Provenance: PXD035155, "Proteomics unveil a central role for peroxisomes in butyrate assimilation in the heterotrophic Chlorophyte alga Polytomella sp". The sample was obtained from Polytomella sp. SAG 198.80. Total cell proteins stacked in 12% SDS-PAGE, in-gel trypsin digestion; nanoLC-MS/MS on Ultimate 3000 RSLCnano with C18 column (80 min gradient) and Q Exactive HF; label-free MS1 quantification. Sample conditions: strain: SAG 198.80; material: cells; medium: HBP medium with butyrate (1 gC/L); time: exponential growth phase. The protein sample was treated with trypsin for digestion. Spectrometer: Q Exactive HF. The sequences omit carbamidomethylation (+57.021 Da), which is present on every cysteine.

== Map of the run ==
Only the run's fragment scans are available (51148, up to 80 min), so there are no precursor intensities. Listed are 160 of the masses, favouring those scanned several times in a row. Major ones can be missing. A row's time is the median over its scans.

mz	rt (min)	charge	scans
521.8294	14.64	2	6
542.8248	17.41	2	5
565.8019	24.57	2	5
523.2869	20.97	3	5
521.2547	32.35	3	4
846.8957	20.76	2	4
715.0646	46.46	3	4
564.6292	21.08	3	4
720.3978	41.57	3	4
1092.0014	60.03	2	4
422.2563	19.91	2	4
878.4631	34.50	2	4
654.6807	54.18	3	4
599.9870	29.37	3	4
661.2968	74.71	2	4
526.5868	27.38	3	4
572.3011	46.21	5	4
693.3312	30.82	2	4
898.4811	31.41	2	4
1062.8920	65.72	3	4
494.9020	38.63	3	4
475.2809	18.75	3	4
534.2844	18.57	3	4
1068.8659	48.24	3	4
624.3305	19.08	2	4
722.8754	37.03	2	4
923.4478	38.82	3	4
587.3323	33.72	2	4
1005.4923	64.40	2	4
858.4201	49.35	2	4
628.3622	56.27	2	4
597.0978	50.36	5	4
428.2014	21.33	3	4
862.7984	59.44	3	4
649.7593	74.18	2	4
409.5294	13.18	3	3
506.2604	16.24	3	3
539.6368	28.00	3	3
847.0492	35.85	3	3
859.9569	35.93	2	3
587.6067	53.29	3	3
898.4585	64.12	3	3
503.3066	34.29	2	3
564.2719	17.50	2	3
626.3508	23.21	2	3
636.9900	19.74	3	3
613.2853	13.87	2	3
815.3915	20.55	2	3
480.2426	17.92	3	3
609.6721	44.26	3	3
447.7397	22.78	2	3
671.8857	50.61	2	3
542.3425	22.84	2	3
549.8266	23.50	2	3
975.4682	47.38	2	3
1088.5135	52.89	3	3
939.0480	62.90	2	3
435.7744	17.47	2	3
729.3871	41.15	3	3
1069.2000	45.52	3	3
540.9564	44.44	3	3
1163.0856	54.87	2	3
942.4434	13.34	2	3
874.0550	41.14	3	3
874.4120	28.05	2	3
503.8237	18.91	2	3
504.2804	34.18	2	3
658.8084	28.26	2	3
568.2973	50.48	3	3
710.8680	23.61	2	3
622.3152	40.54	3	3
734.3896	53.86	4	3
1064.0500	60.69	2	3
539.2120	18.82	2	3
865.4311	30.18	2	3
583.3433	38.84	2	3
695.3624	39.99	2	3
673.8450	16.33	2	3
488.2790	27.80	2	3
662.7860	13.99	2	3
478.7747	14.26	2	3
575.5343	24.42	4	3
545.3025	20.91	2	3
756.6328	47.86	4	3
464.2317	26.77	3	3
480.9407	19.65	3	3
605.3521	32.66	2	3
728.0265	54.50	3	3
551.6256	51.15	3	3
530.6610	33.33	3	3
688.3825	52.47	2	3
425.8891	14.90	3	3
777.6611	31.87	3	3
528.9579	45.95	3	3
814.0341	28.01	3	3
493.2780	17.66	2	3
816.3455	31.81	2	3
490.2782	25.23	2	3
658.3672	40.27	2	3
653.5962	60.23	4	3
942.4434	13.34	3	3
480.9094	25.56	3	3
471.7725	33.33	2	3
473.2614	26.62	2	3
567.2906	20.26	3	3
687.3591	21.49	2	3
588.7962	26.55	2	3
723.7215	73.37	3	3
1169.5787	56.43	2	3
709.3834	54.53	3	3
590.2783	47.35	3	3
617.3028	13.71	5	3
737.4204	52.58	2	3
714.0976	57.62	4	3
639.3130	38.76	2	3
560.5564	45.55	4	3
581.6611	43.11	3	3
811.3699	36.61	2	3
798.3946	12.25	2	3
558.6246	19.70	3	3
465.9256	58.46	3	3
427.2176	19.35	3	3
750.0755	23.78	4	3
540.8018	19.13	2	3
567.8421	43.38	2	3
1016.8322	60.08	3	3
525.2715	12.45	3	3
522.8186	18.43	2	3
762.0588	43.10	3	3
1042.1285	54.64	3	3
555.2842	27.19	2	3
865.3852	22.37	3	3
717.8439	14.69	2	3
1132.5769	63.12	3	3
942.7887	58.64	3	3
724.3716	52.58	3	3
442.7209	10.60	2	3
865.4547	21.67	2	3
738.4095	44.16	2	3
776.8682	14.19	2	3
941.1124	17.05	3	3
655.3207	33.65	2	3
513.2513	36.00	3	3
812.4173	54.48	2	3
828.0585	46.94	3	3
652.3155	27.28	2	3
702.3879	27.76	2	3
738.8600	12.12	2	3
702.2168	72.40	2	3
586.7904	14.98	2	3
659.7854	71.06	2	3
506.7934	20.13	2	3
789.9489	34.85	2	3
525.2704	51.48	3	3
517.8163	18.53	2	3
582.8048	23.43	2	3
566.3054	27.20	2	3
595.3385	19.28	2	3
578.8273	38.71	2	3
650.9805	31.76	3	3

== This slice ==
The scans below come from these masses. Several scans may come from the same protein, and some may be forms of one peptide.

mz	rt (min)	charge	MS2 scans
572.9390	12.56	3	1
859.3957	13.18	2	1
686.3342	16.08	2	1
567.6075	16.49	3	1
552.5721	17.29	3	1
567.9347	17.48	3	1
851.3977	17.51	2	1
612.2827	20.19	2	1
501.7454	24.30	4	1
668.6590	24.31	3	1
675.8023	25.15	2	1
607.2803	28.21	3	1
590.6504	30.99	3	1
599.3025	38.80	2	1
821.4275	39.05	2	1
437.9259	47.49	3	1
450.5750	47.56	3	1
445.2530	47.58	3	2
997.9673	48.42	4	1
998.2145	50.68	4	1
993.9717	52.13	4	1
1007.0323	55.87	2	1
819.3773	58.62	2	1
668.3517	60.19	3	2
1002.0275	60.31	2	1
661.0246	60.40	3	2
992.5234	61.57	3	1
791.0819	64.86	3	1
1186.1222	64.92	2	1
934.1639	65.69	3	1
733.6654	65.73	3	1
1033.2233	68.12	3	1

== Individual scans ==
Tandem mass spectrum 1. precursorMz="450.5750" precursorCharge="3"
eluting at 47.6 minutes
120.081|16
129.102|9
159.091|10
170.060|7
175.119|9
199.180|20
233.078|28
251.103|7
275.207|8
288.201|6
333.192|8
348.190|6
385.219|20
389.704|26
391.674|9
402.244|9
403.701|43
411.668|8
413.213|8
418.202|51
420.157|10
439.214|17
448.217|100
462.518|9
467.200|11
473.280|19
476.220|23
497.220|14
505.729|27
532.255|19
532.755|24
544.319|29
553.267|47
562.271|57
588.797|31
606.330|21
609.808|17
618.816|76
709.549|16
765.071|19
Ion assignments:
* 175.119 = y1 +R
* 288.201 = y2 +L
* 402.244 = y3 +N
* 473.280 = y4 +A
* 544.319 = y5 +A
* 391.674 = y7++ +AE[Cation:Ca]
* 448.217 = y8++ +L
* 505.729 = y9++ +D
* 562.271 = y10++ +L
* 618.816 = y11++ +L
* 385.219 = y3-NH3
* 439.214 = y8-H2O++
* 497.220 = y9-NH3++
* 553.267 = y10-H2O++
* 609.808 = y11-H2O++
* 199.180 = a2
Proposed sequence: LLLDLAEAANLR + a calcium ion in place of two protons (+37.947 Da) (site open) 90%

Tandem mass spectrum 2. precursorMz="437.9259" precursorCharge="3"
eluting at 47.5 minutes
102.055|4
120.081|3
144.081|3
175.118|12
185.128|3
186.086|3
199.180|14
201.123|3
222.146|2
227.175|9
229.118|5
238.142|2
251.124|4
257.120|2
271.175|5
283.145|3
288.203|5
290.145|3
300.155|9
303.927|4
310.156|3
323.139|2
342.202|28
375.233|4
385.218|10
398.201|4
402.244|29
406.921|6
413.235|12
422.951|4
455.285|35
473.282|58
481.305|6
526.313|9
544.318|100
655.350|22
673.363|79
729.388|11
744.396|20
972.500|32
Compared with scan 1, this peptide measures about 37.95 Da lighter. The peaks in common include that scan's y1, y2, y3, y4 and y5.
Ion assignments:
* 175.118 = y1 +R
* 288.203 = y2 +L
* 402.244 = y3 +N
* 473.282 = y4 +A
* 544.318 = y5 +A
* 673.363 = y6 +E
* 744.396 = y7 +A
* 972.500 = y9 +DL
* 227.175 = b2 +LL
* 455.285 = b4 +LD
* 271.175 = y2-NH3
* 385.218 = y3-NH3
* 655.350 = y6-H2O
* 199.180 = a2
* 185.128 = int LA
* 186.086 = int AN
* 201.123 = int LD-CO
* 229.118 = int LD
* 300.155 = int DLA
* 342.202 = int LLD
* 413.235 = int LDLA
* 102.055 = immonium E
Proposed sequence: LLLDLAEAANLR 99%

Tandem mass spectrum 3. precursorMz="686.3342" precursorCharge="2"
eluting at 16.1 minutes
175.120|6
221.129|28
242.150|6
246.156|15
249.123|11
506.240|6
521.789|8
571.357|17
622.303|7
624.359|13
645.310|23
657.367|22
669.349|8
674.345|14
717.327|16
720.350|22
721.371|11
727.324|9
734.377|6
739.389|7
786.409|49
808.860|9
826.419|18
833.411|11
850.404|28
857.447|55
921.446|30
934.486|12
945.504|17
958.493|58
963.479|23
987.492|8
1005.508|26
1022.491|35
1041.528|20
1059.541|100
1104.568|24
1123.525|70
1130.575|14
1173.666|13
Ion assignments:
* 175.120 = y1 +R
* 246.156 = y2 +A
* 721.371 = y6
* 850.404 = y7 +E
* 921.446 = y8 +A
* 1022.491 = y9 +T
* 1123.525 = y10 +T
* 249.123 = b2 +TF
* 657.367 = y6-CH4SO
* 786.409 = y7-CH4SO
* 857.447 = y8-CH4SO
* 958.493 = y9-CH4SO
* 1059.541 = y10-CH4SO
* 221.129 = a2
Proposed sequence: TFTTAETM[Oxidation]LNAR 99%

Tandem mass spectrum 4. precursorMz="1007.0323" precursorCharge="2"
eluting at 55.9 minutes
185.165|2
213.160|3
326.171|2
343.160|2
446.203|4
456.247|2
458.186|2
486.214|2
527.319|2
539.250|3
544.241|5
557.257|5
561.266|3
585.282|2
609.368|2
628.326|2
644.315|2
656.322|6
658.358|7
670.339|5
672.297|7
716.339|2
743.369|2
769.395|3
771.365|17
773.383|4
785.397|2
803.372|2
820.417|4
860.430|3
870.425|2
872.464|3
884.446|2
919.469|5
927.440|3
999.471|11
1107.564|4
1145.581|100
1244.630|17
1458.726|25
Ion assignments:
* 820.417 = y6
* 1145.581 = y9 +PEV
* 1244.630 = y10 +V
* 1458.726 = y12 +DV
* 213.160 = b2 +IV
* 456.247 = b5 +ADG
* 670.339 = b7 +VD
* 769.395 = b8 +V
* 185.165 = a2
* 326.171 = int VPE
* 343.160 = int VADG
* 446.203 = int VW[Dioxidation]Q
* 544.241 = int PEVW[Dioxidation]
* 672.297 = int PEVW[Dioxidation]Q
* 771.365 = int PEVW[Dioxidation]QV
Proposed sequence: IVADGVDVVPEVW[Dioxidation]QVLDK 35%

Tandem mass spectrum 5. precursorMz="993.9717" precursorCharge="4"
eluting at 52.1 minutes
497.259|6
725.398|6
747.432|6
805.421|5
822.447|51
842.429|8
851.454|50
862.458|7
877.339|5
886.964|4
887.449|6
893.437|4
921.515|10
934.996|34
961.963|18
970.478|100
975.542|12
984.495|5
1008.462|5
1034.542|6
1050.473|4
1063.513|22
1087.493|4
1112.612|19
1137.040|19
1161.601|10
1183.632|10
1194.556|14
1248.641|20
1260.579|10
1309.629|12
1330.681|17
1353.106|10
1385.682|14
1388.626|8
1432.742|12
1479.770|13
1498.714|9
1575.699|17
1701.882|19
Ion assignments:
* 497.259 = y4
* 1161.601 = y9
* 1248.641 = y10 +S
* 893.437 = y15++
* 970.478 = y17++ +PG
* 1063.513 = y19++ +GE
* 1137.040 = y20++ +F
* 1194.556 = y21++ +D
* 1353.106 = y24++ +GEM
* 1388.626 = y25++ +A
* 1050.473 = y28+++ +PFE
* 961.963 = y17-NH3++
Proposed sequence: GVAIDGTPLPFEAGEMDFGEPGTNGQHSFYQLIHQGR 90%

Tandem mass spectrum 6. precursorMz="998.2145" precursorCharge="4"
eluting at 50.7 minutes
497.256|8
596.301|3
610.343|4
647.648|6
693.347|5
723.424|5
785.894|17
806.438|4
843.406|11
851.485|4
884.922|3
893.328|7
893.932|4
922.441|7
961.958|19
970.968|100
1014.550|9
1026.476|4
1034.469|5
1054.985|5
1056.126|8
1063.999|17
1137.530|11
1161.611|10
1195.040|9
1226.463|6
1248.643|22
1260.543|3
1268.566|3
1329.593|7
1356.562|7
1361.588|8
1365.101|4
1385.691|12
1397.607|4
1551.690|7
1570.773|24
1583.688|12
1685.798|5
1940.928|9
Compared with scan 5, the neutral mass is about 16.97 Da heavier. Shared peaks include that scan's y4, y9 and y10. Shifted by that mass, divided by the ion's charge: that scan's y24++ to 1361.588, y28+++ to 1056.126.
Ion assignments:
* 497.256 = y4
* 610.343 = y5 +I
* 723.424 = y6 +L
* 851.485 = y7 +Q
* 1014.550 = y8 +Y
* 1161.611 = y9 +F
* 1248.643 = y10 +S
* 1385.691 = y11 +H
* 693.347 = y11++
* 1570.773 = y13 +GQ
* 785.894 = y13++
* 1685.798 = y14 +N[Deamidated]
* 843.406 = y14++
* 893.932 = y15++ +T
* 922.441 = y16++ +G
* 1940.928 = y17 +P
* 970.968 = y17++
* 647.648 = y17+++
* 1063.999 = y19++ +GE
* 1137.530 = y20++ +F
* 1195.040 = y21++ +D
* 1268.566 = y22++ +M[Oxidation]
* 1361.588 = y24++ +GE
* 1583.688 = y28++
* 1056.126 = y28+++
* 884.922 = y15-H2O++
* 961.958 = y17-H2O++
* 1026.476 = y18-H2O++
* 1054.985 = y19-H2O++
* 1329.593 = y24-CH4SO++
* 1551.690 = y28-CH4SO++
* 806.438 = b9-H2O
Proposed sequence: GVAIDGTPLPFEAGEM[Oxidation]DFGEPGTN[Deamidated]GQHSFYQLIHQGR 99%

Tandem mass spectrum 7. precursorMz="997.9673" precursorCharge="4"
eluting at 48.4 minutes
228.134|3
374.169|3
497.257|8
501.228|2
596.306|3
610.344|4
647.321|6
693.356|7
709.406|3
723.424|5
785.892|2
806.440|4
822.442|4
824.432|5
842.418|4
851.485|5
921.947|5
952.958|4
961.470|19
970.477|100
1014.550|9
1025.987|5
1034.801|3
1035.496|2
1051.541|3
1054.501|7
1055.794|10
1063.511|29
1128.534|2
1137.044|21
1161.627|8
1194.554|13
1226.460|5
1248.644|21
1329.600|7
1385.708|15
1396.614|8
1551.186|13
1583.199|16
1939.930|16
Compared with scan 6, the neutral mass is about 0.99 Da lighter. Shared peaks include that scan's y6, y7, y8, y9, y10, y11, y11++ and y13++. Shifted by that mass, divided by the ion's charge: that scan's y16++ to 921.947, y17 to 1939.930, y17++ to 970.477, y17+++ to 647.321, y19++ to 1063.511.
Ion assignments:
* 497.257 = y4
* 610.344 = y5 +I
* 723.424 = y6 +L
* 851.485 = y7 +Q
* 1014.550 = y8 +Y
* 1161.627 = y9 +F
* 1248.644 = y10 +S
* 1385.708 = y11 +H
* 693.356 = y11++
* 785.892 = y13++ +GQ
* 921.947 = y16++ +GTN
* 1939.930 = y17 +P
* 970.477 = y17++
* 647.321 = y17+++
* 1063.511 = y19++ +GE
* 1137.044 = y20++ +F
* 1194.554 = y21++ +D
* 1396.614 = y25++
* 1583.199 = y28++ +PFE
* 1055.794 = y28+++
* 228.134 = b3 +GVA
* 961.470 = y17-H2O++
* 1025.987 = y18-H2O++
* 1054.501 = y19-H2O++
* 1128.534 = y20-NH3++
* 596.306 = b7-H2O
* 806.440 = b9-H2O
* 374.169 = int PFE
Proposed sequence: GVAIDGTPLPFEAGEM[Oxidation]DFGEPGTNGQHSFYQLIHQGR 90%

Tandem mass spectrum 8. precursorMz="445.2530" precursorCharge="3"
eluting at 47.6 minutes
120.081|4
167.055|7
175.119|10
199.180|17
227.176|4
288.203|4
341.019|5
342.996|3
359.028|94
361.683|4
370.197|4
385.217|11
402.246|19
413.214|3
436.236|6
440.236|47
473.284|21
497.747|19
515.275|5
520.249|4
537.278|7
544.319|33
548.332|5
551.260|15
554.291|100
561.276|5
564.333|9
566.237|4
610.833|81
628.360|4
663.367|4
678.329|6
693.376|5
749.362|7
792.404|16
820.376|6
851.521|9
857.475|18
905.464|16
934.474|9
Against scan 2, this peptide measures about 21.98 Da heavier. Shared peaks include scan 2's b2, y1, y2, y3, y4 and y5.
Ion assignments:
* 175.119 = y1 +R
* 288.203 = y2 +L
* 402.246 = y3 +N
* 473.284 = y4 +A
* 544.319 = y5 +A
* 440.236 = y8++ +LAE[Cation:Na]
* 497.747 = y9++ +D
* 554.291 = y10++ +L
* 610.833 = y11++ +L
* 227.176 = b2 +LL
* 385.217 = y3-NH3
* 749.362 = y7-NH3
* 199.180 = a2
Proposed sequence: LLLDLAEAANLR plus a sodium ion in place of a proton (+21.982 Da), site not determined 90%

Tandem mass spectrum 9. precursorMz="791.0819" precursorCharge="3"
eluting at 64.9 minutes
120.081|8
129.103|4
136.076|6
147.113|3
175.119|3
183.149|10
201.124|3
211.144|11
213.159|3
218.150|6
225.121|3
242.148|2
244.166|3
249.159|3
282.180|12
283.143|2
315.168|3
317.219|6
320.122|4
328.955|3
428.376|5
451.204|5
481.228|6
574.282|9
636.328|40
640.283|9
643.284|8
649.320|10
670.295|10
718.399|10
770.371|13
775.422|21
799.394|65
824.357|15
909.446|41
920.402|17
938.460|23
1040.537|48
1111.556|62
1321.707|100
Ion assignments:
* 147.113 = y1 +K
* 218.150 = y2 +A
* 317.219 = y3 +V
* 636.328 = y6 +GFD
* 799.394 = y7 +Y
* 1040.537 = y9 +LQ
* 1111.556 = y10 +A
* 1321.707 = y12 +PL
* 824.357 = b8
* 129.103 = y1-H2O
* 201.124 = y2-NH3
* 909.446 = y8-H2O
* 183.149 = int LP-CO
* 211.144 = int LP
* 242.148 = int LQ
* 282.180 = int PLA
* 320.122 = int GFD
* 120.081 = immonium F
* 136.076 = immonium Y
Proposed sequence: YSVCSAVGILPLALQYGFDVAK 90%

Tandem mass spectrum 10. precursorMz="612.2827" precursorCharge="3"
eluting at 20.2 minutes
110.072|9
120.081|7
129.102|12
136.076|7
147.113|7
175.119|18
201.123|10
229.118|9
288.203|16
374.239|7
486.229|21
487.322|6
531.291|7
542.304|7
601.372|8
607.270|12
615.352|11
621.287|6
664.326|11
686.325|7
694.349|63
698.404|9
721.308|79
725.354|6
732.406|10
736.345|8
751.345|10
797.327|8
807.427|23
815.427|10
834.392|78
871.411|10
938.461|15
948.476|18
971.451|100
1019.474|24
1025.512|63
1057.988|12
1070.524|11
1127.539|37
Ion assignments:
* 175.119 = y1 +R
* 607.270 = y5
* 721.308 = y6 +N
* 834.392 = y7 +I
* 971.451 = y8 +H
* 486.229 = y8++
* 1070.524 = y9 +V
* 1127.539 = y10 +G
* 229.118 = b2 +ID
* 201.123 = a2
* 110.072 = immonium H
* 120.081 = immonium F
Proposed sequence: IDAM[Oxidation]FNGVHINSTEDR 99%

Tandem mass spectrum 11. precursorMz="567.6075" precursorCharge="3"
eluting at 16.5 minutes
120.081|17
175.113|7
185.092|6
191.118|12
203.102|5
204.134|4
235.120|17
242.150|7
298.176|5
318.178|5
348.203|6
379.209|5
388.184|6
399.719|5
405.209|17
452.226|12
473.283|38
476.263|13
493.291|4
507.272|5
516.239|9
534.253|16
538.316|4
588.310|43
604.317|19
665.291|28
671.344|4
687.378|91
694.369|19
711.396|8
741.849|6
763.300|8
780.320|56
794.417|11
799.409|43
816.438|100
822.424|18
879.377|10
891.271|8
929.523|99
Ion assignments:
* 204.134 = y2 +GK
* 318.178 = y3 +N
* 405.209 = y4 +S
* 534.253 = y5 +E
* 665.291 = y6 +M
* 780.320 = y7 +D
* 879.377 = y8 +V
* 741.849 = y13++
* 694.369 = b6
* 822.424 = b7 +Q
* 388.184 = y4-NH3
* 516.239 = y5-H2O
* 763.300 = y7-NH3
* 191.118 = a2
* 348.203 = int PHI
* 379.209 = int HIQ
* 476.263 = int PHIQ
* 604.317 = int PHIQQ
* 120.081 = immonium F
Proposed sequence: FAPHIQQVDMESNGK 99%

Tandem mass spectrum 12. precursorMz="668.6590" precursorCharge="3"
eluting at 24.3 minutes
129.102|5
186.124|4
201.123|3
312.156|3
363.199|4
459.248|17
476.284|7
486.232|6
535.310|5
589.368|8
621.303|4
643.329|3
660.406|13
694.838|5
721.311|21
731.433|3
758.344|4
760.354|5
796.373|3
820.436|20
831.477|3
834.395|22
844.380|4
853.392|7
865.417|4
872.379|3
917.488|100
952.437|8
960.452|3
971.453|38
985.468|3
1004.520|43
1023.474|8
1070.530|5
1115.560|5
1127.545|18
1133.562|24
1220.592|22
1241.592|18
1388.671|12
Compared with scan 10, the neutral mass is about 169.13 Da heavier. The peaks in common include scan 10's y6, y7, y8, y8++, y9 and y10.
Ion assignments:
* 721.311 = y6
* 834.395 = y7 +I
* 971.453 = y8 +H
* 486.232 = y8++
* 1070.530 = y9 +V
* 1127.545 = y10 +G
* 1241.592 = y11 +N
* 621.303 = y11++
* 1388.671 = y12 +F
* 694.838 = y12++
* 760.354 = y13++ +M
* 853.392 = y15++ +DA
* 186.124 = b2 +GK
* 844.380 = y15-H2O++
Proposed sequence: GKIDAMFNGVHINSTEDR 99%
Probable second peptide in the scan: LSESPCALITSR [z=2] - b2 201.123, y3 363.199, y4 476.284, y5 589.368, y6 660.406, y7 820.436, y8 917.488, y9 1004.520, y10 1133.562, y11 1220.592

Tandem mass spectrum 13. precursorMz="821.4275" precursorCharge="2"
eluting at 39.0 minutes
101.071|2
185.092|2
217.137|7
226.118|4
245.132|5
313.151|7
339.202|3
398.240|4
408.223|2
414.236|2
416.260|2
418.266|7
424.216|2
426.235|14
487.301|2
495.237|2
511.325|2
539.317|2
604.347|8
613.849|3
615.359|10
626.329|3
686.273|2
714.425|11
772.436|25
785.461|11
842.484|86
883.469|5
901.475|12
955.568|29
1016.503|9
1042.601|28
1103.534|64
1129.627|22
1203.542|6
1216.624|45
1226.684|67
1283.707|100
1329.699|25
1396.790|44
Ion assignments:
* 418.266 = y4
* 604.347 = y5 +W
* 772.436 = y7 +PA
* 901.475 = y8 +E
* 1016.503 = y9 +D
* 1103.534 = y10 +S
* 1216.624 = y11 +I
* 1329.699 = y12 +L
* 185.092 = b2 +SP
* 313.151 = b3 +Q
* 426.235 = b4 +L
* 539.317 = b5 +I
* 883.469 = y8-H2O
* 408.223 = b4-H2O
* 398.240 = a4
* 511.325 = a5
* 339.202 = int PQL
* 626.329 = int PAWSAL
* 101.071 = immonium Q
Proposed sequence: SPQLISDEPAWSALK 99%

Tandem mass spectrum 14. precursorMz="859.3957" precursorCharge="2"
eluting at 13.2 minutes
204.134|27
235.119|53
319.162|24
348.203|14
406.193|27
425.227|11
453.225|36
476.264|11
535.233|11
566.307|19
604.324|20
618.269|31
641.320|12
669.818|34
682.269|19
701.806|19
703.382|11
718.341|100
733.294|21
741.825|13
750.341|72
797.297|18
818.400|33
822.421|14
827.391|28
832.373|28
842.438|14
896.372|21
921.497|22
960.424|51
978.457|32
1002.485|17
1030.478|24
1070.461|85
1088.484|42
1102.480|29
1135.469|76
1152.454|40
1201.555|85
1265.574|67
Relative to scan 11, this peptide measures about 16.98 Da heavier. The peaks in common include that scan's b7 and y2. Shifted by that mass, divided by the ion's charge: scan 11's y6 to 682.269, y7 to 797.297, y8 to 896.372, y13++ to 750.341.
Ion assignments:
* 204.134 = y2 +GK
* 319.162 = y3 +N[Deamidated]
* 406.193 = y4 +S
* 535.233 = y5 +E
* 682.269 = y6 +M[Oxidation]
* 797.297 = y7 +D
* 896.372 = y8 +V
* 1265.574 = y11 +IQQ
* 701.806 = y12++ +H
* 750.341 = y13++ +P
* 453.225 = b4
* 566.307 = b5 +I
* 822.421 = b7 +QQ
* 921.497 = b8 +V
* 618.269 = y6-CH4SO
* 733.294 = y7-CH4SO
* 832.373 = y8-CH4SO
* 960.424 = y9-CH4SO
* 1088.484 = y10-CH4SO
* 1135.469 = y10-NH3
* 669.818 = y12-CH4SO++
* 718.341 = y13-CH4SO++
* 741.825 = y13-NH3++
* 425.227 = a4
* 827.391 = p-CH4SO++
* 348.203 = int PHI
* 476.264 = int PHIQ
* 604.324 = int PHIQQ
Proposed sequence: FAPHIQQVDM[Oxidation]ESN[Deamidated]GK 98%

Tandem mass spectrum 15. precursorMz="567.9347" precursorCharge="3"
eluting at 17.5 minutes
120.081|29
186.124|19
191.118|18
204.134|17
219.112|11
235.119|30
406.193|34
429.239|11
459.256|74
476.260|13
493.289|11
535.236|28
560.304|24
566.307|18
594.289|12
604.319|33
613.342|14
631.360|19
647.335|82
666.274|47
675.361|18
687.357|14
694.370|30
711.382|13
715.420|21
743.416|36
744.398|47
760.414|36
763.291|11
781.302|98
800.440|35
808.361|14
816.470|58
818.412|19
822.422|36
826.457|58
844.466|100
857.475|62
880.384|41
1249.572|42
Relative to scan 11, this peptide measures about 0.98 Da heavier. Recurring here: scan 11's b6, b7 and y2. Shifted by that mass: scan 11's y4 to 406.193, y5 to 535.236, y6 to 666.274, y7 to 781.302.
Ion assignments:
* 204.134 = y2 +GK
* 406.193 = y4 +SN[Deamidated]
* 535.236 = y5 +E
* 666.274 = y6 +M
* 781.302 = y7 +D
* 1249.572 = y11
* 219.112 = b2 +FA
* 566.307 = b5 +PHI
* 694.370 = b6 +Q
* 822.422 = b7 +Q
* 186.124 = y2-H2O
* 763.291 = y7-H2O
* 191.118 = a2
* 476.260 = int PHIQ
* 604.319 = int PHIQQ
* 120.081 = immonium F
Proposed sequence: FAPHIQQVDMESN[Deamidated]GK 95%

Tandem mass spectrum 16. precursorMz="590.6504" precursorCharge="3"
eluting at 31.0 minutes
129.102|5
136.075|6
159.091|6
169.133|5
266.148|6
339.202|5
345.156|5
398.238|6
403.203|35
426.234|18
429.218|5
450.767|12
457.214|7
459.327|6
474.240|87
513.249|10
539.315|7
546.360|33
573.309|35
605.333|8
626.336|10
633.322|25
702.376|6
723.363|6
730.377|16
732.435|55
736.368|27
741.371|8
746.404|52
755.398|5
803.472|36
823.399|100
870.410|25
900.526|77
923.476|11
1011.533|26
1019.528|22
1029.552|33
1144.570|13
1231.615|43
Relative to scan 13, the neutral mass is about 128.09 Da heavier. Recurring here: scan 13's b4 and b5. Moved by the same mass: scan 13's y4 to 546.360 (y5 here), y5 to 732.435 (y6 here), y7 to 900.526 (y8 here), y8 to 1029.552 (y9 here), y10 to 1231.615 (y11 here).
Ion assignments:
* 459.327 = y4
* 546.360 = y5 +S
* 732.435 = y6 +W
* 803.472 = y7 +A
* 900.526 = y8 +P
* 450.767 = y8++
* 1029.552 = y9 +E
* 1231.615 = y11 +SD
* 426.234 = b4
* 539.315 = b5 +I
* 626.336 = b6 +S
* 741.371 = b7 +D
* 870.410 = b8 +E
* 129.102 = y1-H2O
* 723.363 = b7-H2O
* 398.238 = a4
* 339.202 = int PQL
* 345.156 = int AWS
* 159.091 = immonium W
Proposed sequence: SPQLISDEPAWSALKK 99%

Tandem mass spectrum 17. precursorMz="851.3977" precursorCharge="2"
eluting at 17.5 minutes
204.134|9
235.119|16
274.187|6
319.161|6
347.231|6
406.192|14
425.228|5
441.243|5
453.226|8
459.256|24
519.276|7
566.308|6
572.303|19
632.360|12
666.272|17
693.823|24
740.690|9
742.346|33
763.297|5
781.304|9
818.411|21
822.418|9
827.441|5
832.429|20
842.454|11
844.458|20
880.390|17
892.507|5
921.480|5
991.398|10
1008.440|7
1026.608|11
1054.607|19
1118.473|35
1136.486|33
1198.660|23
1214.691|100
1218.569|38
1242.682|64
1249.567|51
The same neutral mass as scan 15, in a different charge state and at about the same time. Recurring here: that scan's b5, b7, y2, y4, y6, y7 and y11.
Ion assignments:
* 204.134 = y2 +GK
* 319.161 = y3 +N[Deamidated]
* 406.192 = y4 +S
* 666.272 = y6 +ME
* 781.304 = y7 +D
* 1008.440 = y9 +QV
* 1136.486 = y10 +Q
* 1249.567 = y11 +I
* 693.823 = y12++ +H
* 742.346 = y13++ +P
* 453.226 = b4
* 566.308 = b5 +I
* 822.418 = b7 +QQ
* 921.480 = b8 +V
* 763.297 = y7-H2O
* 991.398 = y9-NH3
* 1118.473 = y10-H2O
* 425.228 = a4
Proposed sequence: FAPHIQQVDMESN[Deamidated]GK 98%

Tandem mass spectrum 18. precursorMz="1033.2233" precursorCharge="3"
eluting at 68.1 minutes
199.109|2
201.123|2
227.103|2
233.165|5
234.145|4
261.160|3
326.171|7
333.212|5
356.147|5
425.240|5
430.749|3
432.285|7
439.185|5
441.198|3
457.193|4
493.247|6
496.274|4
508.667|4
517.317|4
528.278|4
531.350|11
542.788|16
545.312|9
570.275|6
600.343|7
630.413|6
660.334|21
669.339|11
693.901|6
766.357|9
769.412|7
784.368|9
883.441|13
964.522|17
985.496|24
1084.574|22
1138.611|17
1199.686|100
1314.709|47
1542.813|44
Ion assignments:
* 234.145 = y2 +SK
* 333.212 = y3 +V
* 432.285 = y4 +V
* 531.350 = y5 +V
* 630.413 = y6 +V
* 1199.686 = y11
* 600.343 = y11++
* 1314.709 = y12 +D
* 1542.813 = y14 +DL
* 261.160 = b2 +FL
* 545.312 = b5 +ANV
* 660.334 = b6 +D
* 985.496 = b9 +PID
* 1084.574 = b10 +V
* 528.278 = b5-NH3
* 233.165 = a2
* 199.109 = int PE-CO
* 201.123 = int SL
* 227.103 = int PE
* 326.171 = int DPI
* 356.147 = int PEE
* 425.240 = int VDPI
* 441.198 = int DPID
* 457.193 = int PEET
* 496.274 = int PIDVA
* 570.275 = int PEETL
* 669.339 = int PEETLV
Proposed sequence: FLANVDPIDVATSLVDLDPEETLVVVVSK 90%

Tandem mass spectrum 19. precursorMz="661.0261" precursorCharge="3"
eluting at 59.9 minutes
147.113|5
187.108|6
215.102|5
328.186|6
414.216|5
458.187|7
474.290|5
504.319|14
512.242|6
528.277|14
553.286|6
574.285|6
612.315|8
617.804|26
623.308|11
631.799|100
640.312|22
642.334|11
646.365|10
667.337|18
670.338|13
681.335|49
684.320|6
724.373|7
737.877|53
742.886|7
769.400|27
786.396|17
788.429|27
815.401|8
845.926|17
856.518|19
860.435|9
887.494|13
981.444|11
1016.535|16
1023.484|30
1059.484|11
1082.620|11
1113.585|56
Ion assignments:
* 147.113 = y1 +K
* 474.290 = y4 +VLD
* 788.429 = y6 +WQ
* 887.494 = y7 +V
* 1016.535 = y8 +E
* 1113.585 = y9 +P
* 670.338 = b7
* 769.400 = b8 +V
* 328.186 = int VLD
Proposed sequence: IVADGVDVVPEVWQVLDK 90%

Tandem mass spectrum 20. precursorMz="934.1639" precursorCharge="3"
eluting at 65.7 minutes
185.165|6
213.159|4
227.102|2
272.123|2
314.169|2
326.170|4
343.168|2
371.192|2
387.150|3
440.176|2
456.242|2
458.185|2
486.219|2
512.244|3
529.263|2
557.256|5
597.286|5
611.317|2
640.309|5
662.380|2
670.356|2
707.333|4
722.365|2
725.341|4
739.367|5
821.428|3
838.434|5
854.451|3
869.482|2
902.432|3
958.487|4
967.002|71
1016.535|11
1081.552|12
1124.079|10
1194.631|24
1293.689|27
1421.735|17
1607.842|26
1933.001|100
Relative to scan 19, this peptide measures about 819.41 Da heavier. Shifted by that mass: that scan's y4 to 1293.689 (y11 here), y6 to 1607.842 (y13 here), y9 to 1933.001 (y16 here).
Ion assignments:
* 597.286 = y5
* 725.341 = y6 +Q
* 838.434 = y7 +I
* 1081.552 = y9 +DK
* 1194.631 = y10 +L
* 1293.689 = y11 +V
* 1607.842 = y13 +WQ
* 1933.001 = y16 +PEV
* 967.002 = y16++
* 1016.535 = y17++ +V
* 213.159 = b2 +IV
* 456.242 = b5 +ADG
* 707.333 = y6-H2O
* 958.487 = y16-NH3++
* 185.165 = a2
* 227.102 = int PE
* 272.123 = int DGV
* 314.169 = int VDV
* 326.170 = int VPE
* 371.192 = int GVDV
* 387.150 = int DGVD
* 512.244 = int PEVW
* 640.309 = int PEVWQ
Proposed sequence: IVADGVDVVPEVWQVLDKIQSFSEK 99%

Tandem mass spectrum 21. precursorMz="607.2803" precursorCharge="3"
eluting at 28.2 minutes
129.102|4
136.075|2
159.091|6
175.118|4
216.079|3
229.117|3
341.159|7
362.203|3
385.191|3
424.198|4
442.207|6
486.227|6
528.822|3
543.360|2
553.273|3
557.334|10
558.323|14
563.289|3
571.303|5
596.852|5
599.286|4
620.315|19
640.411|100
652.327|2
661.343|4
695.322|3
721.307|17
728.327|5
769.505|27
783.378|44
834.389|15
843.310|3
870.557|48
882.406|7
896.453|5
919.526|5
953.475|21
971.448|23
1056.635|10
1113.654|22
Relative to scan 10, this peptide measures about 15.01 Da lighter. Recurring here: that scan's b2, y1, y6, y7, y8 and y8++.
Ion assignments:
* 175.118 = y1 +R
* 721.307 = y6
* 834.389 = y7 +I
* 971.448 = y8 +H
* 486.227 = y8++
* 695.322 = y12++
* 229.117 = b2 +ID
Proposed sequence: IDAMFN[Deamidated]GVHINSTEDR 75%

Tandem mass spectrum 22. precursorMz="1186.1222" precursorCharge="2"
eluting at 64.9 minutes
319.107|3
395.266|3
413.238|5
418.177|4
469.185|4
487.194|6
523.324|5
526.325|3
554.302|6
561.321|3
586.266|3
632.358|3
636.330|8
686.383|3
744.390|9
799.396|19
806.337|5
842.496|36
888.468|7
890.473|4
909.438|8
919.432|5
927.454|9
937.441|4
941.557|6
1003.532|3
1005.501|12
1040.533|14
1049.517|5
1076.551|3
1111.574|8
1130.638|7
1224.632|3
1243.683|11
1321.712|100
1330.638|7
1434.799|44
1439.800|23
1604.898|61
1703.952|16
The same neutral mass as scan 9, at another charge and at about the same time. Recurring here: that scan's y6, y7, y9, y10 and y12.
Ion assignments:
* 636.330 = y6
* 799.396 = y7 +Y
* 927.454 = y8 +Q
* 1040.533 = y9 +L
* 1111.574 = y10 +A
* 1321.712 = y12 +PL
* 1434.799 = y13 +L
* 1604.898 = y15 +GI
* 1703.952 = y16 +V
* 937.441 = b9
* 909.438 = y8-H2O
* 919.432 = b9-H2O
* 319.107 = int CSA
* 395.266 = int LPLA
* 523.324 = int PLALQ
* 686.383 = int PLALQY
Proposed sequence: YSVCSAVGILPLALQYGFDVAK 90%

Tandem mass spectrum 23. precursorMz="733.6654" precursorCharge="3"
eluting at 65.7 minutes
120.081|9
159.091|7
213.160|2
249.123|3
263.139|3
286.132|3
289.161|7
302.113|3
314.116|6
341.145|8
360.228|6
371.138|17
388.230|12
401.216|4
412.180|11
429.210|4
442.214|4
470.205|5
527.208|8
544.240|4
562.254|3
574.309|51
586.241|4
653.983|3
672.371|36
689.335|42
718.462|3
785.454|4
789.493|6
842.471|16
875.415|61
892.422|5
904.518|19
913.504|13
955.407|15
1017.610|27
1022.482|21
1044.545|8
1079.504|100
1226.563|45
Ion assignments:
* 289.161 = y3 +GGR
* 388.230 = y4 +V
* 574.309 = y5 +W
* 689.335 = y6 +D
* 875.415 = y7 +W
* 1022.482 = y8 +F
* 1079.504 = y9 +G
* 1226.563 = y10 +F
* 562.254 = b5
* 429.210 = b4-H2O
* 544.240 = b5-H2O
* 955.407 = b9-H2O
* 249.123 = a2
* 302.113 = int WD
* 341.145 = int PEN
* 412.180 = int PENA
* 120.081 = immonium F
* 159.091 = immonium W
Proposed sequence: EFGIDPENAFGFWDWVGGR 99%

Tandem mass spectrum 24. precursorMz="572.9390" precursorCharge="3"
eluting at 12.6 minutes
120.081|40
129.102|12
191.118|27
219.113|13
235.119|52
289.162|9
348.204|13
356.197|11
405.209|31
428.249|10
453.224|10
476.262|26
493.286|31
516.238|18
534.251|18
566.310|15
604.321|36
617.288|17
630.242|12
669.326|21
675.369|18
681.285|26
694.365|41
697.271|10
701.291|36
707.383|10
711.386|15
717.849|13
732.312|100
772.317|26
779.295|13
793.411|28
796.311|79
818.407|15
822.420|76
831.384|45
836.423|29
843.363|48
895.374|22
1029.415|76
Compared with scan 14, the neutral mass is about 0.98 Da lighter. Recurring here: scan 14's b4, b5 and b7. Moved by the same mass: scan 14's y4 to 405.209, y5 to 534.251, y6 to 681.285, y7 to 796.311, y8 to 895.374.
Ion assignments:
* 405.209 = y4
* 534.251 = y5 +E
* 681.285 = y6 +M[Oxidation]
* 796.311 = y7 +D
* 895.374 = y8 +V
* 219.113 = b2 +FA
* 453.224 = b4 +PH
* 566.310 = b5 +I
* 694.365 = b6 +Q
* 822.420 = b7 +Q
* 129.102 = y1-H2O
* 516.238 = y5-H2O
* 617.288 = y6-CH4SO
* 732.312 = y7-CH4SO
* 779.295 = y7-NH3
* 831.384 = y8-CH4SO
* 191.118 = a2
* 348.204 = int PHI
* 476.262 = int PHIQ
* 604.321 = int PHIQQ
* 120.081 = immonium F
Proposed sequence: FAPHIQQVDM[Oxidation]ESNGK 99%

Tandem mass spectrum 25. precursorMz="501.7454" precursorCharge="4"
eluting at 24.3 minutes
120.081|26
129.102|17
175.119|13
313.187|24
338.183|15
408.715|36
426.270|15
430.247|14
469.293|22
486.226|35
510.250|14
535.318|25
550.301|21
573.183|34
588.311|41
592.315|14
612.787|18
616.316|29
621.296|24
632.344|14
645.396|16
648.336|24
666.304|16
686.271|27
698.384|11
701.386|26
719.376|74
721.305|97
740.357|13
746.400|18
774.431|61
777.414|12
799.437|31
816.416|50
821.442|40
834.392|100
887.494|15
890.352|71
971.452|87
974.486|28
The same neutral mass as scan 12, at another charge and at about the same time. Shared peaks include that scan's y6, y7, y8, y8++ and y11++.
Ion assignments:
* 175.119 = y1 +R
* 721.305 = y6
* 834.392 = y7 +I
* 971.452 = y8 +H
* 486.226 = y8++
* 621.296 = y11++ +NGV
* 616.316 = b6
* 612.787 = y11-NH3++
* 120.081 = immonium F
Proposed sequence: GKIDAMFNGVHINSTEDR 90%

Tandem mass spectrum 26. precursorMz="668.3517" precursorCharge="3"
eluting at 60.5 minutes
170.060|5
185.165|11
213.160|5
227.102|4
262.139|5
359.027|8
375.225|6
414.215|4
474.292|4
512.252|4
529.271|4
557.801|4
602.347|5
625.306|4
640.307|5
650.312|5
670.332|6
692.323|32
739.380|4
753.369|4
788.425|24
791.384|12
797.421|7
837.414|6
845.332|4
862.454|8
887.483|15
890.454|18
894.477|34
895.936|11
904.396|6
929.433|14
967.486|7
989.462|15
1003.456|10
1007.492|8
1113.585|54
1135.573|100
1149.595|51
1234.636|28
Against scan 19, this peptide measures about 21.98 Da heavier. The peaks in common include that scan's y4, y6, y7 and y9. Shifted by that mass: that scan's b7 to 692.323, b8 to 791.384.
Ion assignments:
* 262.139 = y2 +DK
* 375.225 = y3 +L
* 474.292 = y4 +V
* 602.347 = y5 +Q
* 788.425 = y6 +W
* 887.483 = y7 +V
* 1113.585 = y9 +PE
* 895.936 = y16++
* 213.160 = b2 +IV
* 692.323 = b7
* 791.384 = b8 +V
* 890.454 = b9 +V
* 185.165 = a2
* 862.454 = a9
* 414.215 = int VWQ
* 640.307 = int PEVWQ
Proposed sequence: IVADGVDVVPEVWQVLDK with a sodium ion in place of a proton (+21.982 Da) (unlocalised) 90%

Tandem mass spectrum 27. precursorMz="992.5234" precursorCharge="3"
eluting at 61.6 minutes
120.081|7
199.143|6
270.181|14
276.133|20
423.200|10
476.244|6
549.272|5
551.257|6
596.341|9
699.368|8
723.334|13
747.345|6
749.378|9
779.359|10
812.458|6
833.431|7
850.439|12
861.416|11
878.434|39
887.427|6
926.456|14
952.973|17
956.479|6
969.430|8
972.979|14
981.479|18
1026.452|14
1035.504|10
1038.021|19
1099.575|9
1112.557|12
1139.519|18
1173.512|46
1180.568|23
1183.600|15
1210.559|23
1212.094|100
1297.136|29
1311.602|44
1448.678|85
Ion assignments:
* 549.272 = y4
* 723.334 = y6 +SS
* 1026.452 = y9 +STD
* 1139.519 = y10 +L
* 1210.559 = y11 +A
* 1311.602 = y12 +T
* 1448.678 = y13 +H
* 952.973 = y17++
* 981.479 = y18++ +G
* 1038.021 = y19++ +L
* 1183.600 = y22++ +GSF
* 1212.094 = y23++ +G
* 1297.136 = y25++ +GI
* 199.143 = b2 +VV
* 270.181 = b3 +A
* 972.979 = y18-NH3++
* 120.081 = immonium F
Proposed sequence: VVAIGIGGSFLGPLFVHTALSTDSSCIEK 99%

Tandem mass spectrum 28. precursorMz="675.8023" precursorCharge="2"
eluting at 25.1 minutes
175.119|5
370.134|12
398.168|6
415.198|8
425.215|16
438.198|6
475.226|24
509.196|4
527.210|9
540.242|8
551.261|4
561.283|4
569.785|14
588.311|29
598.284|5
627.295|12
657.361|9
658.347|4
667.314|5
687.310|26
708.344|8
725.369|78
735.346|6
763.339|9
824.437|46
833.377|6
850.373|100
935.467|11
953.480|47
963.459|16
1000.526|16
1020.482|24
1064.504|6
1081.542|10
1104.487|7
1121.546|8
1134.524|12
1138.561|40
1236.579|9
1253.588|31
Ion assignments:
* 175.119 = y1 +R
* 425.215 = y3 +YS
* 540.242 = y4 +D
* 687.310 = y5 +F
* 850.373 = y6 +Y
* 963.459 = y7 +I
* 1020.482 = y8 +G
* 1134.524 = y9 +N
* 370.134 = b4-H2O
Proposed sequence: ESNGIYFDYSR 99%

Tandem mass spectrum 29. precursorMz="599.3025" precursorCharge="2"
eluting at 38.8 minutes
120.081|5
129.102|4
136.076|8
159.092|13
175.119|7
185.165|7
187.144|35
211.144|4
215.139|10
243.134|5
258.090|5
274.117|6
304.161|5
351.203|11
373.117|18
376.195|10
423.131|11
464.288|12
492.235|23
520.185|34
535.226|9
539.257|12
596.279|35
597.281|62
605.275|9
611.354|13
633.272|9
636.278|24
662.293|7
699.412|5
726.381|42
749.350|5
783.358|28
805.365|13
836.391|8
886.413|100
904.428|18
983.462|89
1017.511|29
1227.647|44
Ion assignments:
* 351.203 = y3 +GFK
* 464.288 = y4 +I
* 611.354 = y5 +F
* 726.381 = y6 +D
* 886.413 = y7 +C
* 983.462 = y8 +P
* 492.235 = y8++
* 215.139 = b2 +TI
* 904.428 = b8
* 129.102 = y1-H2O
* 187.144 = a2
* 211.144 = int IP
* 258.090 = int PC
* 373.117 = int PCD
* 423.131 = int CDF
* 520.185 = int PCDF
* 633.272 = int PCDFI
* 120.081 = immonium F
Proposed sequence: TIPCDFIGFK 99%

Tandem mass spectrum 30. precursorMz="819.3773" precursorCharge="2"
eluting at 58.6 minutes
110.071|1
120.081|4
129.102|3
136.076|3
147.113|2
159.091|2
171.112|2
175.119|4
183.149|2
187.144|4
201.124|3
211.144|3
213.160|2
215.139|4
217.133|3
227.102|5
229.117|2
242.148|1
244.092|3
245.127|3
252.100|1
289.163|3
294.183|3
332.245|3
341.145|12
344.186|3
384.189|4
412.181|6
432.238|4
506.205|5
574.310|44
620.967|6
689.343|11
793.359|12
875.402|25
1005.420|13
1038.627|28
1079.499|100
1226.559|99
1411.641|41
Compared with scan 23, the neutral mass is about 561.23 Da lighter. The peaks in common include that scan's y3, y5, y6, y7, y9 and y10.
Ion assignments:
* 175.119 = y1 +R
* 289.163 = y3 +GG
* 574.310 = y5 +WV
* 689.343 = y6 +D
* 875.402 = y7 +W
* 1079.499 = y9 +GF
* 1226.559 = y10 +F
* 1411.641 = y12 +NA
* 227.102 = b2 +PE
* 341.145 = b3 +N
* 412.181 = b4 +A
* 384.189 = a4
* 244.092 = int EN
* 506.205 = int GFWD
* 120.081 = immonium F
* 159.091 = immonium W
Proposed sequence: PENAFGFWDWVGGR 99%

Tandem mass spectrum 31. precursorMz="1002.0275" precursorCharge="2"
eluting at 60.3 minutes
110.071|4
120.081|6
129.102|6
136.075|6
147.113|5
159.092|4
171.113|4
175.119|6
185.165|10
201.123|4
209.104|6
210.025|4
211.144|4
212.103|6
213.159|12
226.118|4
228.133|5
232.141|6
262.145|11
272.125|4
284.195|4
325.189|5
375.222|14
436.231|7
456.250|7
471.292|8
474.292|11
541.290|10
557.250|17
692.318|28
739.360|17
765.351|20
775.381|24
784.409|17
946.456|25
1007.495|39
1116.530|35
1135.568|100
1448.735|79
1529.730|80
Ion assignments:
* 147.113 = y1 +K
* 375.222 = y3 +LD
* 474.292 = y4 +V
* 1135.568 = y9
* 1448.735 = y12 +DVV
* 213.159 = b2 +IV
* 284.195 = b3 +A
* 456.250 = b5 +DG
* 1529.730 = b14
* 129.102 = y1-H2O
* 185.165 = a2
* 171.113 = int VA
* 228.133 = int QV
* 272.125 = int DGV
* 159.092 = immonium W
Proposed sequence: IVADGVDVVPEVWQVLDK and a sodium ion in place of a proton (+21.982 Da), position not fixed by the fragments 40%

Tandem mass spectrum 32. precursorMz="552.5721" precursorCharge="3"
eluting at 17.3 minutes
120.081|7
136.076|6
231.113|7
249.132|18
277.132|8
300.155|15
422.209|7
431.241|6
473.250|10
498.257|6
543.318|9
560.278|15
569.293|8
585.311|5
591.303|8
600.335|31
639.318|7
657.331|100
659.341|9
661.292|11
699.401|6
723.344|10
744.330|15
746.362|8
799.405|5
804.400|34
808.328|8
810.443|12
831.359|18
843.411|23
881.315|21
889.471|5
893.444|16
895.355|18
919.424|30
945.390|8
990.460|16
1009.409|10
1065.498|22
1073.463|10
Ion assignments:
* 431.241 = y3 +HFK
* 661.292 = y5 +DD
* 808.328 = y6 +M[Oxidation]
* 895.355 = y7 +S
* 1009.409 = y8 +N
* 1073.463 = y10-CH4SO
* 744.330 = b7-NH3
* 831.359 = b8-NH3
* 120.081 = immonium F
Proposed sequence: EFLEGANSM[Oxidation]DDHFK 90%

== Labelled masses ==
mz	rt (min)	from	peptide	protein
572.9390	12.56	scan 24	FAPHIQQVDM[Oxidation]ESNGK	Glucose-6-phosphate isomerase (A0A7S0V6I9)
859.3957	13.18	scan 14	FAPHIQQVDM[Oxidation]ESN[Deamidated]GK	Glucose-6-phosphate isomerase (A0A7S0V6I9)
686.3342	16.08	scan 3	TFTTAETM[Oxidation]LNAR	Glucose-6-phosphate isomerase (A0A7S0V6I9)
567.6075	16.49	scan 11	FAPHIQQVDMESNGK	Glucose-6-phosphate isomerase (A0A7S0V6I9)
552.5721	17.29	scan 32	EFLEGANSM[Oxidation]DDHFK	Glucose-6-phosphate isomerase (A0A7S0V6I9)
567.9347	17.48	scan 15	FAPHIQQVDMESN[Deamidated]GK	Glucose-6-phosphate isomerase (A0A7S0V6I9)
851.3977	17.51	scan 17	FAPHIQQVDMESN[Deamidated]GK	Glucose-6-phosphate isomerase (A0A7S0V6I9)
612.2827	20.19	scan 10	IDAM[Oxidation]FNGVHINSTEDR	Glucose-6-phosphate isomerase (A0A7S0V6I9)
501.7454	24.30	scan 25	GKIDAMFNGVHINSTEDR	Glucose-6-phosphate isomerase (A0A7S0V6I9)
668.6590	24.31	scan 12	GKIDAMFNGVHINSTEDR	Glucose-6-phosphate isomerase (A0A7S0V6I9)
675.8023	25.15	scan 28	ESNGIYFDYSR	Glucose-6-phosphate isomerase (A0A7S0V6I9)
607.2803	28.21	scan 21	IDAMFN[Deamidated]GVHINSTEDR (uncertain)	Glucose-6-phosphate isomerase (A0A7S0V6I9), if the peptide is right
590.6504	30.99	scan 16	SPQLISDEPAWSALKK	Glucose-6-phosphate isomerase (A0A7S0V6I9)
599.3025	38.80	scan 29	TIPCDFIGFK	Glucose-6-phosphate isomerase (A0A7S0V6I9)
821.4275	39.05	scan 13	SPQLISDEPAWSALK	Glucose-6-phosphate isomerase (A0A7S0V6I9)
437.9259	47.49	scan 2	LLLDLAEAANLR	Glucose-6-phosphate isomerase (A0A7S0V6I9)
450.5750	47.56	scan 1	LLLDLAEAANLR with a calcium ion in place of two protons (+37.947 Da); the site is not settled	Glucose-6-phosphate isomerase (A0A7S0V6I9)
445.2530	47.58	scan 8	LLLDLAEAANLR + a sodium ion in place of a proton (+21.982 Da) (site open)	Glucose-6-phosphate isomerase (A0A7S0V6I9)
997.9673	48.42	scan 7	GVAIDGTPLPFEAGEM[Oxidation]DFGEPGTNGQHSFYQLIHQGR	Glucose-6-phosphate isomerase (A0A7S0V6I9)
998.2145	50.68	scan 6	GVAIDGTPLPFEAGEM[Oxidation]DFGEPGTN[Deamidated]GQHSFYQLIHQGR	Glucose-6-phosphate isomerase (A0A7S0V6I9)
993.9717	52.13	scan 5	GVAIDGTPLPFEAGEMDFGEPGTNGQHSFYQLIHQGR	Glucose-6-phosphate isomerase (A0A7S0V6I9)
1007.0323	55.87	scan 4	IVADGVDVVPEVW[Dioxidation]QVLDK (only a guess)	Glucose-6-phosphate isomerase (A0A7S0V6I9), if the peptide is right
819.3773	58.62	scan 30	PENAFGFWDWVGGR	Glucose-6-phosphate isomerase (A0A7S0V6I9)
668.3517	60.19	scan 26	IVADGVDVVPEVWQVLDK + a sodium ion in place of a proton (+21.982 Da) (site open)	Glucose-6-phosphate isomerase (A0A7S0V6I9)
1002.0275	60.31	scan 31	IVADGVDVVPEVWQVLDK, carrying a sodium ion in place of a proton (+21.982 Da) at an undetermined site (only a guess)	Glucose-6-phosphate isomerase (A0A7S0V6I9), if the peptide is right
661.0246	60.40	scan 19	IVADGVDVVPEVWQVLDK	Glucose-6-phosphate isomerase (A0A7S0V6I9)
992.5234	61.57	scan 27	VVAIGIGGSFLGPLFVHTALSTDSSCIEK	Glucose-6-phosphate isomerase (A0A7S0V6I9)
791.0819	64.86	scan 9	YSVCSAVGILPLALQYGFDVAK	Glucose-6-phosphate isomerase (A0A7S0V6I9)
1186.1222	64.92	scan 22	YSVCSAVGILPLALQYGFDVAK	Glucose-6-phosphate isomerase (A0A7S0V6I9)
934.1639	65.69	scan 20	IVADGVDVVPEVWQVLDKIQSFSEK	Glucose-6-phosphate isomerase (A0A7S0V6I9)
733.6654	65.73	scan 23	EFGIDPENAFGFWDWVGGR	Glucose-6-phosphate isomerase (A0A7S0V6I9)
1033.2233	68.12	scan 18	FLANVDPIDVATSLVDLDPEETLVVVVSK	Glucose-6-phosphate isomerase (A0A7S0V6I9)

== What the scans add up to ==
- Scans 1, 2, 3, 5, 6, 7, 8, 9, 10, 11, 12, 13, 14, 15, 16, 17, 18, 19, 20, 22, 23, 24, 25, 26, 27, 28, 29, 30 and 32: 18 peptides of Glucose-6-phosphate isomerase (PPAR00522_LOCUS15569, A0A7S0V6I9, Polytomella parva). These scans cover residues 67-82, 108-118, 128-157, 172-196, 213-241, 249-289, 320-374 and 414-475 of its 637 residues. Scans 4, 21 and 31 may belong here too.